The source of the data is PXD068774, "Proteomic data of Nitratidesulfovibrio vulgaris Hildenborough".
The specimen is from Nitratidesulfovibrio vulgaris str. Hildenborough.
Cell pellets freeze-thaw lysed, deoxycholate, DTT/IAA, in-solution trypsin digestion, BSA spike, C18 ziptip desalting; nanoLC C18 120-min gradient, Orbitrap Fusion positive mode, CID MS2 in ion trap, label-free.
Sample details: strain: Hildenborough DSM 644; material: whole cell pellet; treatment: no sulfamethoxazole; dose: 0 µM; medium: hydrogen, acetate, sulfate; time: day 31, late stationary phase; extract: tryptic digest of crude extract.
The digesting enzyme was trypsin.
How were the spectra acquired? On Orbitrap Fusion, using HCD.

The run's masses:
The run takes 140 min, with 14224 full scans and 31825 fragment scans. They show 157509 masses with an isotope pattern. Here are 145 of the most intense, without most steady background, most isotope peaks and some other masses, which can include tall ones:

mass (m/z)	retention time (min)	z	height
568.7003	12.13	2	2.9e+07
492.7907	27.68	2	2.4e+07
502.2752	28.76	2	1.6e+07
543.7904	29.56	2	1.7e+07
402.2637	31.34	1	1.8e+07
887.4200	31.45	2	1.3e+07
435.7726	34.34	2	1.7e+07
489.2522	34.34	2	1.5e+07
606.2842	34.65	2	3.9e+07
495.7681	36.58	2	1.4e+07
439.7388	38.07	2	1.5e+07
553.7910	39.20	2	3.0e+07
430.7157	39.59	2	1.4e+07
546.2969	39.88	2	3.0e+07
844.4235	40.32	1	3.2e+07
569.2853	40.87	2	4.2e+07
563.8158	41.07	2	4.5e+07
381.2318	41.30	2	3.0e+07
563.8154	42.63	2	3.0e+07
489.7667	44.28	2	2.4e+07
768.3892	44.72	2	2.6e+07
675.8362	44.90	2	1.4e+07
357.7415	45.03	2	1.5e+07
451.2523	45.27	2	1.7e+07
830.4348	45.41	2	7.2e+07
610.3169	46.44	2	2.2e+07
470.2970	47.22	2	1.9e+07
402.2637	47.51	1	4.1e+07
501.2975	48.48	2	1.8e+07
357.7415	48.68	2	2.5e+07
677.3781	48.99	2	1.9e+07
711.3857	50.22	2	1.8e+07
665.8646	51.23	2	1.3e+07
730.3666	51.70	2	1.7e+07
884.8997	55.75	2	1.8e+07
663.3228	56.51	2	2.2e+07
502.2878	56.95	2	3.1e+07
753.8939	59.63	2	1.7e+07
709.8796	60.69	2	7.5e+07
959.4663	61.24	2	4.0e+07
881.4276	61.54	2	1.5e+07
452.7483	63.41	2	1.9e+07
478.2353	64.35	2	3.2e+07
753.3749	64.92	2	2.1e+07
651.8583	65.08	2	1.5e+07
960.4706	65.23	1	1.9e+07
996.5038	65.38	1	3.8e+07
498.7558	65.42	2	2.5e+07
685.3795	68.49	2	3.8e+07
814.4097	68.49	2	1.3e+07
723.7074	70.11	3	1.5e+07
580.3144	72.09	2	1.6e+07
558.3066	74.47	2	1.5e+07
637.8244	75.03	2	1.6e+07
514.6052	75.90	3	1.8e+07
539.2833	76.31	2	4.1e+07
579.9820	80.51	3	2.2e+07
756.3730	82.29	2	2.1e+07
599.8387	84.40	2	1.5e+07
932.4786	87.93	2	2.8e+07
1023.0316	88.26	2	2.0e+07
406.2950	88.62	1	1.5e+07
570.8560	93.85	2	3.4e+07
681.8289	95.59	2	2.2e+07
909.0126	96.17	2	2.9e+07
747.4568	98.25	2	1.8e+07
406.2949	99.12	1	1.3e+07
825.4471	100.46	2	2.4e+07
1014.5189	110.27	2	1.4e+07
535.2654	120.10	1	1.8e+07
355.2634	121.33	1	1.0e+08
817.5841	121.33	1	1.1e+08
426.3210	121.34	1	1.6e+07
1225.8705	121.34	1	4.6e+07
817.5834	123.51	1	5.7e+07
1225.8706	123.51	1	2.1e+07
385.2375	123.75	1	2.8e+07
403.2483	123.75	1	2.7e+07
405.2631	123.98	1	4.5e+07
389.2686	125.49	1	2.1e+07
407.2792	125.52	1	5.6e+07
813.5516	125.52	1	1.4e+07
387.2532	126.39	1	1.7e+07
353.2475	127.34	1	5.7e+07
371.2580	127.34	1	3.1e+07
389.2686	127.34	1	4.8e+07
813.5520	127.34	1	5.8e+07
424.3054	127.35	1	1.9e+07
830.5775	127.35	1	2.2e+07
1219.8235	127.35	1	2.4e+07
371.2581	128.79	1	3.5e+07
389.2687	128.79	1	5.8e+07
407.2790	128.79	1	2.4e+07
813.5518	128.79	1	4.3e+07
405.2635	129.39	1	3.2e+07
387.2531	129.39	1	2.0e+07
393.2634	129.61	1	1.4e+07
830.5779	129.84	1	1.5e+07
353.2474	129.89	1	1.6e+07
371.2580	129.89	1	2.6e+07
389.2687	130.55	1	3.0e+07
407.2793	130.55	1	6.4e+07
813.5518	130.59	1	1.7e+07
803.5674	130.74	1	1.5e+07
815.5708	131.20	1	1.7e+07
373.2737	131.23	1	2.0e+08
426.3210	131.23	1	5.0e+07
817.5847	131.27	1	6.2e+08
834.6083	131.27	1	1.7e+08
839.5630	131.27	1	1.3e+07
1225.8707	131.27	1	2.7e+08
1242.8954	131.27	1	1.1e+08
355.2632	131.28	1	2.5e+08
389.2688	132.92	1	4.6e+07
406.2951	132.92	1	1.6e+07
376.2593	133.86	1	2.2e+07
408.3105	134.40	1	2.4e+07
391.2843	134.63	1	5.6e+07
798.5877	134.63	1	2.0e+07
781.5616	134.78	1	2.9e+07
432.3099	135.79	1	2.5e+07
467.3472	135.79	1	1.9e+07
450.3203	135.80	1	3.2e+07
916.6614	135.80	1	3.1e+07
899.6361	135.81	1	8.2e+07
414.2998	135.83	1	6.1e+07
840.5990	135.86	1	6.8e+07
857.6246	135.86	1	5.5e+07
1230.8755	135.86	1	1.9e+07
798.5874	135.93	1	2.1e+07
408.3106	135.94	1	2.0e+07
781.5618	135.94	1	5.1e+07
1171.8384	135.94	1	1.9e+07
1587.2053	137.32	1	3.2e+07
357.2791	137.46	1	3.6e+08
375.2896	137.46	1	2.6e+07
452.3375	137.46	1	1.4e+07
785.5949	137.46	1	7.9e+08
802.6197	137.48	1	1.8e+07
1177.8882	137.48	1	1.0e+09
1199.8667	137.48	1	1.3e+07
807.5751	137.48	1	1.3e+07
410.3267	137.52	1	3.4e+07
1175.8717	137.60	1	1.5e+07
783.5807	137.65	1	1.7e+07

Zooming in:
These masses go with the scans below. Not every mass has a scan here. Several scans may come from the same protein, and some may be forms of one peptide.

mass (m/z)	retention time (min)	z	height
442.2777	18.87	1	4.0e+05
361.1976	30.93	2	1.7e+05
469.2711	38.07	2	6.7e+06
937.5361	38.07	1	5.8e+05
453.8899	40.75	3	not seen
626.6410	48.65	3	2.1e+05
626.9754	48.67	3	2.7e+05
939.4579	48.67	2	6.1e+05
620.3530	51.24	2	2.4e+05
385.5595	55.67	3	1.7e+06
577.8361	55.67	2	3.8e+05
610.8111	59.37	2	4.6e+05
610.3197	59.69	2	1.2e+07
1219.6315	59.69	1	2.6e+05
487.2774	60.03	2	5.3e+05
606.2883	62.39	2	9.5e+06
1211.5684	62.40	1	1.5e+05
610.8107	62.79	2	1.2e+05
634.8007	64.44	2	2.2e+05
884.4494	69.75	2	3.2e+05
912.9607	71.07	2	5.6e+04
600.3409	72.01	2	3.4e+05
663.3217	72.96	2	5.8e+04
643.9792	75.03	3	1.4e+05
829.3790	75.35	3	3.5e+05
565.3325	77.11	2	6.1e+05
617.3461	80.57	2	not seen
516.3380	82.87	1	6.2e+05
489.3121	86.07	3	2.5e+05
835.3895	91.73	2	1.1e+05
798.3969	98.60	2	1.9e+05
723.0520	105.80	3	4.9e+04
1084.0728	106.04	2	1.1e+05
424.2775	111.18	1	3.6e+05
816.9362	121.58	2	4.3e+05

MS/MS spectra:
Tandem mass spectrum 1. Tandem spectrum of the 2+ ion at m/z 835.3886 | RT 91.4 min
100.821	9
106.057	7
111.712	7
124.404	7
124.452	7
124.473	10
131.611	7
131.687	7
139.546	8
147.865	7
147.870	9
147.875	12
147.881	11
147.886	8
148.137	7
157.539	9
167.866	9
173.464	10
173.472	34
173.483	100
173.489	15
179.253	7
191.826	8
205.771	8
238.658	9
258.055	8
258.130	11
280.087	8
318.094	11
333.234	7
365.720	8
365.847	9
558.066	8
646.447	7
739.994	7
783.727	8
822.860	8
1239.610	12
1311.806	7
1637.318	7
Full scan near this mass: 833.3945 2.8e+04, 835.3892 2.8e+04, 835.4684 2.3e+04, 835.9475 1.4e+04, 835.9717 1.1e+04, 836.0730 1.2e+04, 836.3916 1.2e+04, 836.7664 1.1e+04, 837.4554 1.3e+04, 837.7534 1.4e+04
First choice: SDDLSGVDFADYLPR
Match probability: 60%
Peak assignments:
1239.610 → y11
318.094 → b3

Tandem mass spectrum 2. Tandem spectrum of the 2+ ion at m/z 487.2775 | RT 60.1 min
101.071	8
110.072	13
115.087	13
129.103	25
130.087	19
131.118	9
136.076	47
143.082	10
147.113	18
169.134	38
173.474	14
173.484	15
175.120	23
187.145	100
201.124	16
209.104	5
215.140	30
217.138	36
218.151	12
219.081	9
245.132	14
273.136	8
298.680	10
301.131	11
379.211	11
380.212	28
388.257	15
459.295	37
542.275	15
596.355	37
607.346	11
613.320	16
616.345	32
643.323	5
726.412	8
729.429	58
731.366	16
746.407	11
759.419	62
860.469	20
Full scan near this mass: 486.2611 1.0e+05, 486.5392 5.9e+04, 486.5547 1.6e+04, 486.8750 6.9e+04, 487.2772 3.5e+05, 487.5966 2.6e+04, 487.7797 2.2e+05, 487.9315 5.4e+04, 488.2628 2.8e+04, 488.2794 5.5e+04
First choice: TLYHAGLAK
Match probability: 99%
Peak assignments:
147.113 → y1
218.151 → y2
388.257 → y4
459.295 → y5
596.355 → y6
298.680 → y6^2+
759.419 → y7
380.212 → y7^2+
215.140 → b2
643.323 → b6
129.103 → y1-H2O
130.087 → y1-NH3
201.124 → y2-NH3
187.145 → a2
209.104 → int HA
273.136 → int YH-CO
301.131 → int YH
379.211 → int HAGL
110.072 → imm(H)
136.076 → imm(Y)

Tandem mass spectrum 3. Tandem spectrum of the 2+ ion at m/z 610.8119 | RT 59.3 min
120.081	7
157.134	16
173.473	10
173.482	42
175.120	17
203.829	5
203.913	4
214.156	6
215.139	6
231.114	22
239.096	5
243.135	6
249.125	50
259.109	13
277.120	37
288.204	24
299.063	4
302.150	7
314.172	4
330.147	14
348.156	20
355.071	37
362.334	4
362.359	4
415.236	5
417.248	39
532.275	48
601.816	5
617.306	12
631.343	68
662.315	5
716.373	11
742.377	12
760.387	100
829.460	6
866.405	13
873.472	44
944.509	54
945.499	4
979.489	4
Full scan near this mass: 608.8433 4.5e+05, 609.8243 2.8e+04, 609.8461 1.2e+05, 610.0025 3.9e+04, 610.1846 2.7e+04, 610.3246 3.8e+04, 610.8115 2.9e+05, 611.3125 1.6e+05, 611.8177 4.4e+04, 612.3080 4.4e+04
First choice: EFAIEVN(+0.98)EIR
Match probability: 99%
Peak assignments:
175.120 → y1
288.204 → y2
417.248 → y3
532.275 → y4
631.343 → y5
760.387 → y6
873.472 → y7
944.509 → y8
277.120 → b2
348.156 → b3
742.377 → y6-H2O
259.109 → b2-H2O
330.147 → b3-H2O
249.125 → a2
215.139 → int IE-CO
243.135 → int IE
314.172 → int AIE
120.081 → imm(F)

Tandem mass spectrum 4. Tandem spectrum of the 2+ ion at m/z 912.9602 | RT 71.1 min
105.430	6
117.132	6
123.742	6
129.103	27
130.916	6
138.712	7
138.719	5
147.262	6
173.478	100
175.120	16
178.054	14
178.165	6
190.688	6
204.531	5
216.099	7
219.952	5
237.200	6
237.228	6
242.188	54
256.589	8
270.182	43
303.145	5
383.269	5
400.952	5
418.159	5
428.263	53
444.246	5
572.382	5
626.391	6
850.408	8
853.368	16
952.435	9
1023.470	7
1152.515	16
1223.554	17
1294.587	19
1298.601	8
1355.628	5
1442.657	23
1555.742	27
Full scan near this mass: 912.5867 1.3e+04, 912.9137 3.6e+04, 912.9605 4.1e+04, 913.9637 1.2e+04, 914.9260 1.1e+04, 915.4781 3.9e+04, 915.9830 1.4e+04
First choice: (+57.02)-VLISGGDYIYSGDPVGR
Match probability: 35%
Peak assignments:
175.120 → y1
428.263 → y4
850.408 → y8
1298.601 → y12
1355.628 → y13
1442.657 → y14
1555.742 → y15
270.182 → b2
383.269 → b3
129.103 → a1
242.188 → a2

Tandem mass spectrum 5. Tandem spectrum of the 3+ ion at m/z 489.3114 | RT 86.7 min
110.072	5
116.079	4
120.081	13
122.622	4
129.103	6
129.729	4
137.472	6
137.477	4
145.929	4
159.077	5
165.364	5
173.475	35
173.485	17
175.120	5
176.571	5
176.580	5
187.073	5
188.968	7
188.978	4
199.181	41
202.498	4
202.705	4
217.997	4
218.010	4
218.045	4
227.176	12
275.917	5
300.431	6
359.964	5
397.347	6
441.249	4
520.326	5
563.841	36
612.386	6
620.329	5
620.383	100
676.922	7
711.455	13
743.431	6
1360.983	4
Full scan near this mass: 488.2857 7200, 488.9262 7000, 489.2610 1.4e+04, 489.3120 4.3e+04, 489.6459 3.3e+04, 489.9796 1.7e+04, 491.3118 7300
First choice: LILSTARPGIVIGR
Match probability: 90%
Peak assignments:
175.120 → y1
711.455 → y7
520.326 → y10^2+
563.841 → y11^2+
620.383 → y12^2+
676.922 → y13^2+
227.176 → b2
199.181 → a2

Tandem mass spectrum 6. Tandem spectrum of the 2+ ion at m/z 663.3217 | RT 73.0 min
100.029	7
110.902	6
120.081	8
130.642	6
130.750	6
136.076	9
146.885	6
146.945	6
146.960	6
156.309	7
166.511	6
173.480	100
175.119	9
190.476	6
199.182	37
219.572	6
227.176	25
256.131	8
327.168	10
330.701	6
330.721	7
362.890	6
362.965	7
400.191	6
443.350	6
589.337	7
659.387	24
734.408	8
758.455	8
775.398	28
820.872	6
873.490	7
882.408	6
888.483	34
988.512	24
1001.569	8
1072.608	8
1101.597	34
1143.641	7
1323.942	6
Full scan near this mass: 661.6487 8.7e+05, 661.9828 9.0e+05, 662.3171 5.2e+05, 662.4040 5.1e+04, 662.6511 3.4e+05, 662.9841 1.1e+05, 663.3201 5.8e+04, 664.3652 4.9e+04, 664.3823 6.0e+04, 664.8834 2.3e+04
First choice: unassigned

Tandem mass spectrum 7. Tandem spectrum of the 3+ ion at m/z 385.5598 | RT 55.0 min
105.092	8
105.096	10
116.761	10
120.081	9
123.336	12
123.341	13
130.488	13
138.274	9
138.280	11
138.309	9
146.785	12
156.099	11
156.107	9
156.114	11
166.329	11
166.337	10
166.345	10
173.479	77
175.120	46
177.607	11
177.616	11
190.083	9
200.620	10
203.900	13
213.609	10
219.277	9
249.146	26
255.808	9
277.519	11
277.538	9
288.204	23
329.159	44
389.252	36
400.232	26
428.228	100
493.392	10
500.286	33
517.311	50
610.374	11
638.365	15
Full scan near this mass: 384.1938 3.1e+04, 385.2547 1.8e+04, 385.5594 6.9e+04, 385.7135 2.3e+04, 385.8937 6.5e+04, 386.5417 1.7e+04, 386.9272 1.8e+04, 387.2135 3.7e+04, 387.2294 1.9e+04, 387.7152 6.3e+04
First choice: DGRVPLQTLR
Match probability: 99%
Peak assignments:
175.120 → y1
288.204 → y2
389.252 → y3
517.311 → y4
329.159 → b3
428.228 → b4
638.365 → b6
500.286 → y4-NH3
400.232 → a4
610.374 → a6

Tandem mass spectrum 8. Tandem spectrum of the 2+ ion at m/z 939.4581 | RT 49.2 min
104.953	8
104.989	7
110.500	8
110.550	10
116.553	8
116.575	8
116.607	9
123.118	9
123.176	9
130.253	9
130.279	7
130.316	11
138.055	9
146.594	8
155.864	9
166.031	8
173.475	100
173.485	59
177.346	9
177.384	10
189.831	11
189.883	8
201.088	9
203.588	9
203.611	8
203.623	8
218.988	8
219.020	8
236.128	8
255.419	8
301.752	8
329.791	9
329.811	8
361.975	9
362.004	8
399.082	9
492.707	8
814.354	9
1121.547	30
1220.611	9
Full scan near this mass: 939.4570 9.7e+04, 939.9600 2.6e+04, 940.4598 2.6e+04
First choice: AEVSGDVVSVETTAEGATR
Match probability: 60%
Peak assignments:
1121.547 → y11
1220.611 → y12
201.088 → b2

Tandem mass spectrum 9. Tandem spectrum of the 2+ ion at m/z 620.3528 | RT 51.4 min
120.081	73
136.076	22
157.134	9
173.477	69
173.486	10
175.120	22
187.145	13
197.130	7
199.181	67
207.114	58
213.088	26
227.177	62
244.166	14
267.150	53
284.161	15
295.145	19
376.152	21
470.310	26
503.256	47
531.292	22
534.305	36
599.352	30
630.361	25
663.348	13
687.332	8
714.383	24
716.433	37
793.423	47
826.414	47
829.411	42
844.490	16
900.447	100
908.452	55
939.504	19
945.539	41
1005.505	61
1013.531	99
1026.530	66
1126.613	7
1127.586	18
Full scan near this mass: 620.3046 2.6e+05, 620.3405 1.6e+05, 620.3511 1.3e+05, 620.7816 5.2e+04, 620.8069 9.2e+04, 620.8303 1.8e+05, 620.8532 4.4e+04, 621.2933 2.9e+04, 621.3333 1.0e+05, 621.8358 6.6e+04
First choice: ILIADDEPVVR
Match probability: 99%
Peak assignments:
175.120 → y1
470.310 → y4
599.352 → y5
714.383 → y6
829.411 → y7
900.447 → y8
1013.531 → y9
1126.613 → y10
227.177 → b2
199.181 → a2
Probable second peptide in the scan: ITSLYEPYVR (2+), giving y4 534.305, y5 663.348, y6 826.414, y7 939.504, y8 1026.530, y9 1127.586

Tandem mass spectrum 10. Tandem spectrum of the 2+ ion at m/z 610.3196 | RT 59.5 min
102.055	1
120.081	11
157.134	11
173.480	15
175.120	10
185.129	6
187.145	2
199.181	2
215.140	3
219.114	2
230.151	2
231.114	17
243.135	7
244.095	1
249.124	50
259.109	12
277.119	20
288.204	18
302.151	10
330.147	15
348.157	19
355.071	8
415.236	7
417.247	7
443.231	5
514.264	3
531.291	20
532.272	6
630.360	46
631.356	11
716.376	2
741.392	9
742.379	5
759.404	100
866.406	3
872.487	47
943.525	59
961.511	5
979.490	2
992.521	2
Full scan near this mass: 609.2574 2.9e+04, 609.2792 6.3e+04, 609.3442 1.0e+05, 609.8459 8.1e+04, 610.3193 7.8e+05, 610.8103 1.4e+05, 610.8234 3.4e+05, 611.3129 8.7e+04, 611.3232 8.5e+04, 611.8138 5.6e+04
Compared with scan 3, this peptide measures about 0.98 Da lighter. Recurring here: scan 3's b2, b3, y1, y2 and y3. Moved by the same mass: scan 3's y4 to 531.291, y5 to 630.360, y6 to 759.404, y7 to 872.487, y8 to 943.525.
First choice: EFAIEVNEIR
Match probability: 99%
Peak assignments:
175.120 → y1
288.204 → y2
417.247 → y3
531.291 → y4
630.360 → y5
759.404 → y6
872.487 → y7
943.525 → y8
277.119 → b2
348.157 → b3
514.264 → y4-NH3
741.392 → y6-H2O
742.379 → y6-NH3
259.109 → b2-H2O
330.147 → b3-H2O
443.231 → b4-H2O
102.055 → a1
249.124 → a2
157.134 → int AI-CO
185.129 → int AI
215.140 → int IE-CO
219.114 → int FA
243.135 → int IE
244.095 → int NE
120.081 → imm(F)

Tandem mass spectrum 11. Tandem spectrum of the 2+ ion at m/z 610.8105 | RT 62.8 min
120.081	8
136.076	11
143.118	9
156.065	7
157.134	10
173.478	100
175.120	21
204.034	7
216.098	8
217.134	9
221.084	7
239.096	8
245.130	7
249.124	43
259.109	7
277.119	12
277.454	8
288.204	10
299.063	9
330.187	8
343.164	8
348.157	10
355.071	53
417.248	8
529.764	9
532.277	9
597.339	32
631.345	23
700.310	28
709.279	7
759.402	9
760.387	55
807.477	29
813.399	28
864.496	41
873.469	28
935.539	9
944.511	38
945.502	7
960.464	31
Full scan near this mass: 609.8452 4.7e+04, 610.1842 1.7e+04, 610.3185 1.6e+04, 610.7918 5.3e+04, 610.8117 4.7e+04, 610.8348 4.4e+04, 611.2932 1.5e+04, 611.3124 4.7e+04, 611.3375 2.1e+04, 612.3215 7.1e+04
The same precursor as scan 3, but 3 min later. The peaks in common include scan 3's y1, y2, y3, y4, y5, y6, y7 and y8.
First choice: EFAIEVN(+0.98)EIR
Match probability: 99%
Peak assignments:
175.120 → y1
288.204 → y2
417.248 → y3
532.277 → y4
631.345 → y5
760.387 → y6
873.469 → y7
944.511 → y8
277.119 → b2
348.157 → b3
259.109 → b2-H2O
249.124 → a2
120.081 → imm(F)

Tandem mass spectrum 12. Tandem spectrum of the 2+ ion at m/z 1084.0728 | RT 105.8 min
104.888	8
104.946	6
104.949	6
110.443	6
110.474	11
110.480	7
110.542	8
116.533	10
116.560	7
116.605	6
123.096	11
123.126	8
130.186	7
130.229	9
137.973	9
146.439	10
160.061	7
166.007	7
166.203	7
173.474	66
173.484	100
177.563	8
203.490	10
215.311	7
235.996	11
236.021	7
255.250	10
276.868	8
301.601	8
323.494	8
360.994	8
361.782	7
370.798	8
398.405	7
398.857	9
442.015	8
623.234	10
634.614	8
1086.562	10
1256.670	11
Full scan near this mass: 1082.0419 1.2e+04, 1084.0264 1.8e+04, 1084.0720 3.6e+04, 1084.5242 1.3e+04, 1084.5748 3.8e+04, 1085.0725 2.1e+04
First choice: AVLAVADDGVGLPAPFEALGER
Match probability: 60%
Peak assignments:
1086.562 → y10
1256.670 → y12

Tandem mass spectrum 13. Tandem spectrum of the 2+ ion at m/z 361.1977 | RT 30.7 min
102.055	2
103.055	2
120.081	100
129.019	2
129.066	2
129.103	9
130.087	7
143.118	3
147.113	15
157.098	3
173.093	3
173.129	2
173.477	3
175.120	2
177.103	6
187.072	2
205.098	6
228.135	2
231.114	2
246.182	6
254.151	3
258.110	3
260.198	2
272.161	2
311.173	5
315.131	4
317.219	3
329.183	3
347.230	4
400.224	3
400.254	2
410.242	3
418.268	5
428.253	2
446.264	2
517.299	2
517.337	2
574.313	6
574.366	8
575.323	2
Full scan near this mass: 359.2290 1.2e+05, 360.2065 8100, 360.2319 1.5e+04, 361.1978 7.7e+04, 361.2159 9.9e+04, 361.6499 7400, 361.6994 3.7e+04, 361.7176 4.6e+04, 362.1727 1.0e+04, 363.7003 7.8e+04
First choice: FGAEGIK
Match probability: 99%
Peak assignments:
147.113 → y1
260.198 → y2
317.219 → y3
446.264 → y4
517.299 → y5
205.098 → b2
129.103 → y1-H2O
130.087 → y1-NH3
428.253 → y4-H2O
177.103 → a2
129.066 → int GA
187.072 → int EG
258.110 → int GAE
315.131 → int GAEG
102.055 → imm(E)
120.081 → imm(F)
Probable second peptide in the scan: FGVATVK (2+), giving y2 246.182, y3 347.230, y4 418.268, y5 517.337, b6 575.323

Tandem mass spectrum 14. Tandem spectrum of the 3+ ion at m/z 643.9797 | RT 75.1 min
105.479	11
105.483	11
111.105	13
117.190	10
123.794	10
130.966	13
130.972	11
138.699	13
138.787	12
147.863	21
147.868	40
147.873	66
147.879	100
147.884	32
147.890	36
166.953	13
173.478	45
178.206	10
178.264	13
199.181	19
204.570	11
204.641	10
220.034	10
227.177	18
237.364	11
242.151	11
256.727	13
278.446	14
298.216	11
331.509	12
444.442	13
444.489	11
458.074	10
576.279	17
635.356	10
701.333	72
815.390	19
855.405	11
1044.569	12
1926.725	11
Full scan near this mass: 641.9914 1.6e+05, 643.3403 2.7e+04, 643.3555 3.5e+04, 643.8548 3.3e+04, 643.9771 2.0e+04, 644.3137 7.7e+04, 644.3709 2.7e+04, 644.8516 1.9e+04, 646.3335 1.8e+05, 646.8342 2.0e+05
First choice: LLAC(+57.02)APGASTGFAHGASDAR
Match probability: 60%
Peak assignments:
576.279 → y6
701.333 → y15^2+
227.177 → b2
298.216 → b3
199.181 → a2

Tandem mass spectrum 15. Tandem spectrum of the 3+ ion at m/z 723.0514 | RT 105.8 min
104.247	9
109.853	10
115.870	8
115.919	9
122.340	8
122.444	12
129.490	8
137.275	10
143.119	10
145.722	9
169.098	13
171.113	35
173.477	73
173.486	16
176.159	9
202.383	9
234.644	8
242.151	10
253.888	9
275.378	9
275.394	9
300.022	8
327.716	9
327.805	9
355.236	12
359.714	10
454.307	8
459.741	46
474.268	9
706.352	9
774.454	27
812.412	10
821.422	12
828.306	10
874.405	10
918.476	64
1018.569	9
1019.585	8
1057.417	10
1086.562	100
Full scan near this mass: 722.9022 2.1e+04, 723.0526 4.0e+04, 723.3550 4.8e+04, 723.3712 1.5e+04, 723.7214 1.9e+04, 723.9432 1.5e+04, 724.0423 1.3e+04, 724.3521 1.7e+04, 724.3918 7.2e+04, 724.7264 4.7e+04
First choice: AVLAVADDGVGLPAPFEALGER
Match probability: 90%
Peak assignments:
474.268 → y4
821.422 → y7
918.476 → y8
459.741 → y8^2+
1086.562 → y10
171.113 → b2
355.236 → b4
454.307 → b5
812.412 → b9
143.119 → a2
169.098 → int PA
242.151 → int AVA

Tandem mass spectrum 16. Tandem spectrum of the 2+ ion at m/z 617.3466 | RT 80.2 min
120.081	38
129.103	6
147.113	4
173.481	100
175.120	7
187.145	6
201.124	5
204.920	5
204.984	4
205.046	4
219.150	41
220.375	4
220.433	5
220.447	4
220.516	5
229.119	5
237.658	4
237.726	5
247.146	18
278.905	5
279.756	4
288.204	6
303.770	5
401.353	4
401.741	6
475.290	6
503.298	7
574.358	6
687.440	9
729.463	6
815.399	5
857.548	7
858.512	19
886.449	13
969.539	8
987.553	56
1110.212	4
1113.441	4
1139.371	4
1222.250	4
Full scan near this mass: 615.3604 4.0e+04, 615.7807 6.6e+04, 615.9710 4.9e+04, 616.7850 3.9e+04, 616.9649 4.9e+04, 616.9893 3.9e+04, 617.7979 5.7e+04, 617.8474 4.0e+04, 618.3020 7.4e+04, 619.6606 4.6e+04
First choice: FVEELLQTVR
Match probability: 99%
Peak assignments:
175.120 → y1
503.298 → y4
729.463 → y6
858.512 → y7
987.553 → y8
247.146 → b2
969.539 → y8-H2O
219.150 → a2
201.124 → int TV
229.119 → int VE
120.081 → imm(F)
Probable second peptide in the scan: GGNM(+15.99)GILVGALSK (2+), giving y1 147.113, y5 475.290, y6 574.358, y7 687.440, y9 857.548, b10 886.449

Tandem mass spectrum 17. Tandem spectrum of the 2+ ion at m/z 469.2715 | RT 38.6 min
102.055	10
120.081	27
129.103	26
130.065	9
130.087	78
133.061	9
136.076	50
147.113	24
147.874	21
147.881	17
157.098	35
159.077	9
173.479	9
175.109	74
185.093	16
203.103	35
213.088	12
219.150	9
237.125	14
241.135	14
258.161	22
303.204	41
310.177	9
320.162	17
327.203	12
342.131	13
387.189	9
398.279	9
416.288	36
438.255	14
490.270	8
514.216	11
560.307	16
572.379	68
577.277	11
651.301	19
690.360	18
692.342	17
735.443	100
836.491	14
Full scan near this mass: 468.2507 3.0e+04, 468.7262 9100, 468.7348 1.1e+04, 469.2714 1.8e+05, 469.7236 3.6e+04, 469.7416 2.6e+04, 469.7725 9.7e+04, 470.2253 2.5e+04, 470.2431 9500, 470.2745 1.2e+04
First choice: TTYGVIGVK
Match probability: 99%
Peak assignments:
147.113 → y1
303.204 → y3
416.288 → y4
572.379 → y6
735.443 → y7
836.491 → y8
203.103 → b2
129.103 → y1-H2O
130.087 → y1-NH3
398.279 → y4-H2O
185.093 → b2-H2O
175.109 → a2
157.098 → int GV
320.162 → int YGV
327.203 → int GVIG
136.076 → imm(Y)

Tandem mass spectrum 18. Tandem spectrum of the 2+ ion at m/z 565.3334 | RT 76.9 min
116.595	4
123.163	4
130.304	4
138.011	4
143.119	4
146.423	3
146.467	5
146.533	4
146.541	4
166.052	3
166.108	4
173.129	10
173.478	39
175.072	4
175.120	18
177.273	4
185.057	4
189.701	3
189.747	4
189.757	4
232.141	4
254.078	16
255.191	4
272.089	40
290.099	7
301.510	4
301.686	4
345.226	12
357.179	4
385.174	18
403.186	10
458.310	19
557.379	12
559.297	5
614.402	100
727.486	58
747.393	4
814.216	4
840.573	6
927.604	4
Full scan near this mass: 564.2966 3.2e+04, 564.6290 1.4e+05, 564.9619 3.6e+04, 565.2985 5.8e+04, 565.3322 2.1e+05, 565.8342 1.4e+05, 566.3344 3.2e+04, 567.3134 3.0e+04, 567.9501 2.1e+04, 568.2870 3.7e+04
First choice: DSSLLGVIAVR
Match probability: 99%
Peak assignments:
175.120 → y1
345.226 → y3
458.310 → y4
557.379 → y5
614.402 → y6
727.486 → y7
840.573 → y8
927.604 → y9
290.099 → b3
403.186 → b4
185.057 → b2-H2O
272.089 → b3-H2O
385.174 → b4-H2O
175.072 → a2

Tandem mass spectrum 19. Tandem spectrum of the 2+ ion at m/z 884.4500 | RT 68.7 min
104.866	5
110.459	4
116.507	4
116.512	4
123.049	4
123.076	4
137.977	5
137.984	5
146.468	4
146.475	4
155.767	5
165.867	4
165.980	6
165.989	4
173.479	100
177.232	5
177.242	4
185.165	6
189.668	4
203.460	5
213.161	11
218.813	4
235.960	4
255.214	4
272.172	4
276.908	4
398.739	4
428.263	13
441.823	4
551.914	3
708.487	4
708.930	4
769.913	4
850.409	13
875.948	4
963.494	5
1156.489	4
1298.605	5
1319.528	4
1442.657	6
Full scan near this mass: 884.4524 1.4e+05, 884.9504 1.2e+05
First choice: VLISGGDYIYSGDPVGR
Match probability: 90%
Peak assignments:
428.263 → y4
850.409 → y8
963.494 → y9
1298.605 → y12
1442.657 → y14
213.161 → b2
185.165 → a2

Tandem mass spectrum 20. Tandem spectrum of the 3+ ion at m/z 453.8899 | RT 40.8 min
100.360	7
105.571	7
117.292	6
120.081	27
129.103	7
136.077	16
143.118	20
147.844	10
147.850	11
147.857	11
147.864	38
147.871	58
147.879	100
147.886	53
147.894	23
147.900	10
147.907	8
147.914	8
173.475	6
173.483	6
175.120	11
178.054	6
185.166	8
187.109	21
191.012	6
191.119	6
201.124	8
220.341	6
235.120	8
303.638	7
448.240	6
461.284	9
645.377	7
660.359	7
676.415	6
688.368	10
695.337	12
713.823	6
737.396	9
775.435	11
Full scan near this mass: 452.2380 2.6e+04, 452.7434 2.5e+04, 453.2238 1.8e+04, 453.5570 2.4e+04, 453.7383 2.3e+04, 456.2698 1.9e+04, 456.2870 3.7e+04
First choice: unknown

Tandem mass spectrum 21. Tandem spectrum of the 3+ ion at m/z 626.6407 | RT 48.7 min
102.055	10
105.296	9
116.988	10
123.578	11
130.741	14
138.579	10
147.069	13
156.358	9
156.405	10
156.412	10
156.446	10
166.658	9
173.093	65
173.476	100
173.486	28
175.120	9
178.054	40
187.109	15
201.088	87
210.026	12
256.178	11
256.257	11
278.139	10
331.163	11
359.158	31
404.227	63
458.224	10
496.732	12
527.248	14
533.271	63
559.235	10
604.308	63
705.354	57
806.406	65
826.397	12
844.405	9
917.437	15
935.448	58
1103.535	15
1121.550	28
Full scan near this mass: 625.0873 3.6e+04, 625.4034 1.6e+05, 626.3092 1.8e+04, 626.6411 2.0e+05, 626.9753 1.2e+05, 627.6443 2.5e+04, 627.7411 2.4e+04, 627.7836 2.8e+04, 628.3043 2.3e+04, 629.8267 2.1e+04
First choice: AEVSGDVVSVETTAEGATR
Match probability: 99%
Peak assignments:
175.120 → y1
404.227 → y4
533.271 → y5
604.308 → y6
705.354 → y7
806.406 → y8
935.448 → y9
1121.550 → y11
201.088 → b2
559.235 → b6
844.405 → b9
917.437 → y9-H2O
1103.535 → y11-H2O
826.397 → b9-H2O
173.093 → a2
187.109 → int VS
359.158 → int VSGD
102.055 → imm(E)

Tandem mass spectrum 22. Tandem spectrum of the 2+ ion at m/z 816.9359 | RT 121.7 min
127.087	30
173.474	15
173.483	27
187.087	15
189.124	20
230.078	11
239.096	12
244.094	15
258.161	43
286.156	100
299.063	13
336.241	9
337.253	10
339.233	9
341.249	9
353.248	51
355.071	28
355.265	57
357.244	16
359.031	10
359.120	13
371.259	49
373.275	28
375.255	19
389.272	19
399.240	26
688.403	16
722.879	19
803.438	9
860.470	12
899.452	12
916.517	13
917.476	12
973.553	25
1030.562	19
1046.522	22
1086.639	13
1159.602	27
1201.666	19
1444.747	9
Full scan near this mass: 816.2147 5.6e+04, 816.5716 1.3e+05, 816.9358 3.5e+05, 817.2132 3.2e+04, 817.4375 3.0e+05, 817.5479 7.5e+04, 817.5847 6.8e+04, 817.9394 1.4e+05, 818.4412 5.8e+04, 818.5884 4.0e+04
First choice: VWIFKGELLDNEVA
Match probability: 99%
Peak assignments:
189.124 → y2
286.156 → b2
399.240 → b3
860.470 → b7
973.553 → b8
1086.639 → b9
1201.666 → b10
1444.747 → b12
722.879 → b12^2+
258.161 → a2
359.120 → int DNE

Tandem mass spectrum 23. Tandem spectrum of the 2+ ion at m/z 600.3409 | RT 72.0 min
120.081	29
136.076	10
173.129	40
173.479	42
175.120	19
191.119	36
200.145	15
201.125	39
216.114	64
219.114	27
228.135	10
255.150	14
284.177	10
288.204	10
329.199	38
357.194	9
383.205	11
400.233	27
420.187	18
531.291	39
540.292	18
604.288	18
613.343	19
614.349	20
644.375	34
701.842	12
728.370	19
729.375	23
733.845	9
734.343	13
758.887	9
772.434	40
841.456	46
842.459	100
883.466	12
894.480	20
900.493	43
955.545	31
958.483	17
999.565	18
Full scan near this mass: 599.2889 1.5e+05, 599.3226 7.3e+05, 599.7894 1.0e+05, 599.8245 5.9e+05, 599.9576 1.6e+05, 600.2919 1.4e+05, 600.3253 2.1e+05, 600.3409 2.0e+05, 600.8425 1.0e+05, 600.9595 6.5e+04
First choice: SLVQQLGGELR
Match probability: 99%
Peak assignments:
175.120 → y1
288.204 → y2
531.291 → y5
644.375 → y6
772.434 → y7
900.493 → y8
999.565 → y9
201.125 → b2
883.466 → y8-NH3
894.480 → b9-H2O
173.129 → a2
228.135 → int LGG

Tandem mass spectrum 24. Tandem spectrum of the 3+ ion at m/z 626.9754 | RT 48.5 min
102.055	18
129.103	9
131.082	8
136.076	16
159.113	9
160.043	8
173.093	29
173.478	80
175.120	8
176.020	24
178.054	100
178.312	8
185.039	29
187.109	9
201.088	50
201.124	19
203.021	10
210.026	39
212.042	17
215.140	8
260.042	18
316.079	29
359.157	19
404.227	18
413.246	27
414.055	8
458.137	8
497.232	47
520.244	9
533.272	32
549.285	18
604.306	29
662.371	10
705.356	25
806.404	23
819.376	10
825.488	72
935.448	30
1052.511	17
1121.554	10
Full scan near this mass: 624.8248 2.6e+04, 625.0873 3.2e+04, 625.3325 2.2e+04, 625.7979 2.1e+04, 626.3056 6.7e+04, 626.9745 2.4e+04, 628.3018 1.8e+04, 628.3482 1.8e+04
First choice: AEVSGDVVSVETTAEGATR via the M+1 peak
Match probability: 99%
Peak assignments:
175.120 → y1
404.227 → y4
533.272 → y5
604.306 → y6
705.356 → y7
806.404 → y8
935.448 → y9
1121.554 → y11
201.088 → b2
173.093 → a2
359.157 → int VSGD
102.055 → imm(E)

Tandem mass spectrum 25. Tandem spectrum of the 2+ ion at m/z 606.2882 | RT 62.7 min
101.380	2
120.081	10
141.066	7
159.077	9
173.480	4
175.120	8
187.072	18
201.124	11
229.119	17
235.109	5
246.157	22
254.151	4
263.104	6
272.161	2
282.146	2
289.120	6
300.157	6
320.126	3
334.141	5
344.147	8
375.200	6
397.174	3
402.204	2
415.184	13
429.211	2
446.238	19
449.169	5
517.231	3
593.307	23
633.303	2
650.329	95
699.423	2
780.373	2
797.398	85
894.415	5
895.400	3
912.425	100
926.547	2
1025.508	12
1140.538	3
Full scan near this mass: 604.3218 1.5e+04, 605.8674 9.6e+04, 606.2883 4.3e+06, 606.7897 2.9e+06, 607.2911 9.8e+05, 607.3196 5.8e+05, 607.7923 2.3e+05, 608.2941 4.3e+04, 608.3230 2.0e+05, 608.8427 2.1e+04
First choice: ADIDFGFAEAR
Match probability: 99%
Peak assignments:
175.120 → y1
246.157 → y2
375.200 → y3
446.238 → y4
593.307 → y5
650.329 → y6
797.398 → y7
912.425 → y8
1025.508 → y9
1140.538 → y10
187.072 → b2
300.157 → b3
415.184 → b4
429.211 → y4-NH3
633.303 → y6-NH3
780.373 → y7-NH3
894.415 → y8-H2O
895.400 → y8-NH3
282.146 → b3-H2O
397.174 → b4-H2O
159.077 → a2
272.161 → a3
201.124 → int DI-CO
229.119 → int DI
235.109 → int DF-CO
263.104 → int DF
320.126 → int DFG
344.147 → int DID
120.081 → imm(F)

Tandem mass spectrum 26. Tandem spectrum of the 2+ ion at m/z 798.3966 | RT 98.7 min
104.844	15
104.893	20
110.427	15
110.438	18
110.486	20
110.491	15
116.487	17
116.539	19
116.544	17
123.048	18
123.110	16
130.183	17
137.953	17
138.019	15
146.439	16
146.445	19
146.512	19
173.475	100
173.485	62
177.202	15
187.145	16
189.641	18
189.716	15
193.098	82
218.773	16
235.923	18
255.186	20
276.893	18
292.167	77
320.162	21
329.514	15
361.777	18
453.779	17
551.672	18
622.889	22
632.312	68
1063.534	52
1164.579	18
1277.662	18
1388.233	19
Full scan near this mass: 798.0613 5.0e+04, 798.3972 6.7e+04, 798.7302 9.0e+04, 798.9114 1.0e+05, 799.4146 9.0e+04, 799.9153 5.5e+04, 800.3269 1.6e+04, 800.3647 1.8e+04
First choice: no reliable match

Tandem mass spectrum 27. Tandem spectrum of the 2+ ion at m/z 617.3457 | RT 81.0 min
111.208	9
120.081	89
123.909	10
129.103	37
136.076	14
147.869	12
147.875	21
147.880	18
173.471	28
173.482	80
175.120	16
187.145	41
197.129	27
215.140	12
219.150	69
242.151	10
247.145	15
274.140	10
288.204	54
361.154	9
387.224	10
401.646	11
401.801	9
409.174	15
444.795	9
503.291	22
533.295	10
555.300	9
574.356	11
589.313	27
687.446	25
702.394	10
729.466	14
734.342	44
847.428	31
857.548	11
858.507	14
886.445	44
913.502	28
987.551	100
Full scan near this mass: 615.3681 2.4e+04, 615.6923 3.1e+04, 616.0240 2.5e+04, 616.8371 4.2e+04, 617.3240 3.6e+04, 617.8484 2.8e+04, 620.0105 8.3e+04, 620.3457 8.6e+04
Same precursor as scan 16. The peaks in common include scan 16's b2, y1, y4, y6, y7 and y8.
First choice: FVEELLQTVR
Match probability: 99%
Peak assignments:
175.120 → y1
503.291 → y4
729.466 → y6
858.507 → y7
987.551 → y8
247.145 → b2
219.150 → a2
120.081 → imm(F)

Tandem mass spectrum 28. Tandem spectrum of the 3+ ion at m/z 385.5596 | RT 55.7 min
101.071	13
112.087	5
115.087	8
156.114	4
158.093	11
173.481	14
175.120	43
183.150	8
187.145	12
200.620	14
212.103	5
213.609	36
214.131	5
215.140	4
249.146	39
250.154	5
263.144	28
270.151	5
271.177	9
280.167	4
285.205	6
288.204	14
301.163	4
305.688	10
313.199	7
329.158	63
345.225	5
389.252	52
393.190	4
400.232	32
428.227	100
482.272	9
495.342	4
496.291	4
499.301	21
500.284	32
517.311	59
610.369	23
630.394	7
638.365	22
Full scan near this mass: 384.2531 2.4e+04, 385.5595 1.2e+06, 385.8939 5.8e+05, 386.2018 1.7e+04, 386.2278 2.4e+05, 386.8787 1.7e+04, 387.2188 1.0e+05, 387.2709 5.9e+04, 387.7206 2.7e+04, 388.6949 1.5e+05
The same precursor as scan 7. Recurring here: that scan's b3, b4, b6, y1, y2, y3 and y4.
First choice: DGRVPLQTLR
Match probability: 99%
Peak assignments:
175.120 → y1
288.204 → y2
389.252 → y3
517.311 → y4
630.394 → y5
329.158 → b3
428.227 → b4
263.144 → b5^2+
638.365 → b6
158.093 → y1-NH3
271.177 → y2-NH3
499.301 → y4-H2O
500.284 → y4-NH3
250.154 → y4-H2O^2+
482.272 → b9-NH3^2+
301.163 → a3
400.232 → a4
610.369 → a6
187.145 → int TL-CO
214.131 → int GR
215.140 → int TL
313.199 → int GRV
101.071 → imm(Q)
112.087 → imm(R-NH3)

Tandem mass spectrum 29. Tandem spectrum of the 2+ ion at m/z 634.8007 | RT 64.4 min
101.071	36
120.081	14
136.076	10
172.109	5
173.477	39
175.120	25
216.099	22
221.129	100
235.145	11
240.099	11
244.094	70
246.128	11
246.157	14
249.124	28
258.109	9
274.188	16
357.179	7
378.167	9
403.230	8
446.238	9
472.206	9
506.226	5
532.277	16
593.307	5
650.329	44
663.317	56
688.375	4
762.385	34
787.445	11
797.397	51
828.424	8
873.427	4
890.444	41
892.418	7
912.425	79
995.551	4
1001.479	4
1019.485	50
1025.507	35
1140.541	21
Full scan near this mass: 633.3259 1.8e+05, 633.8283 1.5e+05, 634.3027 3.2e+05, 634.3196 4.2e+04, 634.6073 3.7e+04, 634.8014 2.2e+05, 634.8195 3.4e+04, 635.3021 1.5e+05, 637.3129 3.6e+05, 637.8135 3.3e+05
Relative to scan 25, the neutral mass is about 57.03 Da heavier. The peaks in common include that scan's y2, y4, y5, y6, y7, y8, y9 and y10. Shifted by that mass: scan 25's b2 to 244.094, b3 to 357.179, b4 to 472.206.
First choice: (+57.02)-ADIDFGFAEAR
Match probability: 85%
Peak assignments:
175.120 → y1
246.157 → y2
446.238 → y4
593.307 → y5
650.329 → y6
797.397 → y7
912.425 → y8
1025.507 → y9
1140.541 → y10
244.094 → b2
357.179 → b3
472.206 → b4
101.071 → a1
216.099 → a2
120.081 → imm(F)

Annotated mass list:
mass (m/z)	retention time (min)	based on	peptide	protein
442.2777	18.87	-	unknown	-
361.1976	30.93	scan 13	FGAEGIK	rpsC
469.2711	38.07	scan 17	TTYGVIGVK	rpsC
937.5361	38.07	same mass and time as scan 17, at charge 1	TTYGVIGVK	rpsC
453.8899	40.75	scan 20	unknown	-
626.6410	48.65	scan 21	AEVSGDVVSVETTAEGATR	Putative glutamine transport system permease protein GlnP (Q72DG2)
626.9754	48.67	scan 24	AEVSGDVVSVETTAEGATR via the M+1 peak	Putative glutamine transport system permease protein GlnP (Q72DG2)
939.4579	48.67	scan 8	AEVSGDVVSVETTAEGATR (uncertain)	Putative glutamine transport system permease protein GlnP (Q72DG2), if the peptide is right
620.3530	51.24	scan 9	ILIADDEPVVR	histidine kinase (Q72DP1)
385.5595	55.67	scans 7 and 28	DGRVPLQTLR	rpsC
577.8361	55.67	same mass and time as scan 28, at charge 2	DGRVPLQTLR	rpsC
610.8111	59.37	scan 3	EFAIEVN(+0.98)EIR	rpsC
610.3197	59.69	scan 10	EFAIEVNEIR	rpsC
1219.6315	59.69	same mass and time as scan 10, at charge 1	EFAIEVNEIR	rpsC
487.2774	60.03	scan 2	TLYHAGLAK	rpsC
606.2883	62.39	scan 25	ADIDFGFAEAR	rpsC
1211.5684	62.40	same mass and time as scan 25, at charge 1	ADIDFGFAEAR	rpsC
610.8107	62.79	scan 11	EFAIEVN(+0.98)EIR	rpsC
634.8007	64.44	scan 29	(+57.02)-ADIDFGFAEAR	rpsC
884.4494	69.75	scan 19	VLISGGDYIYSGDPVGR	Putative glutamine transport system permease protein GlnP (Q72DG2)
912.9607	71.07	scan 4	(+57.02)-VLISGGDYIYSGDPVGR (only a guess)	Putative glutamine transport system permease protein GlnP (Q72DG2), if the peptide is right
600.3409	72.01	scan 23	SLVQQLGGELR	histidine kinase (Q72DP1)
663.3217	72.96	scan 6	unknown	-
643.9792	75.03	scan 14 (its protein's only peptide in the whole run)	LLAC(+57.02)APGASTGFAHGASDAR (uncertain)	Peptidase, M20/M25/M40 family (Q728M8), if the peptide is right (rests on one peptide)
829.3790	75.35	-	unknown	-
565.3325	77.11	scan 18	DSSLLGVIAVR	Putative glutamine transport system permease protein GlnP (Q72DG2)
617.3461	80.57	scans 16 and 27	FVEELLQTVR	histidine kinase (Q72DP1)
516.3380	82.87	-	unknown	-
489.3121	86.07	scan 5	LILSTARPGIVIGR	rpsC
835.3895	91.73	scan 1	SDDLSGVDFADYLPR (uncertain)	histidine kinase (Q72DP1), if the peptide is right
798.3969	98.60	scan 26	unknown	-
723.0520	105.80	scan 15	AVLAVADDGVGLPAPFEALGER	histidine kinase (Q72DP1)
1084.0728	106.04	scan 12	AVLAVADDGVGLPAPFEALGER (uncertain)	histidine kinase (Q72DP1), if the peptide is right
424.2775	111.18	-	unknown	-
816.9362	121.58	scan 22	VWIFKGELLDNEVA	rpsC

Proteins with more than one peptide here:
- Scans 2, 3, 5, 7, 10, 11, 13, 17, 22, 25, 28 and 29: 8 peptides of Small ribosomal subunit protein uS3 (rpsC, Q72CH4). These scans cover residues 45-53, 65-78, 97-106, 143-149 and 169-212 of its 212 residues.
- Scans 9, 15, 16, 23 and 27: 4 peptides of histidine kinase (DVU_0888, Q72DP1). These scans cover residues 73-83, 300-309, 512-533 and 542-552 of its 570 residues. Scans 1 and 12 may belong here too.
- Scans 18, 19, 21 and 24: 3 peptides of Putative glutamine transport system permease protein GlnP (DVU_0967, Q72DG2). These scans cover residues 64-82, 102-118 and 280-290 of its 337 residues. Scans 4 and 8 may belong here too.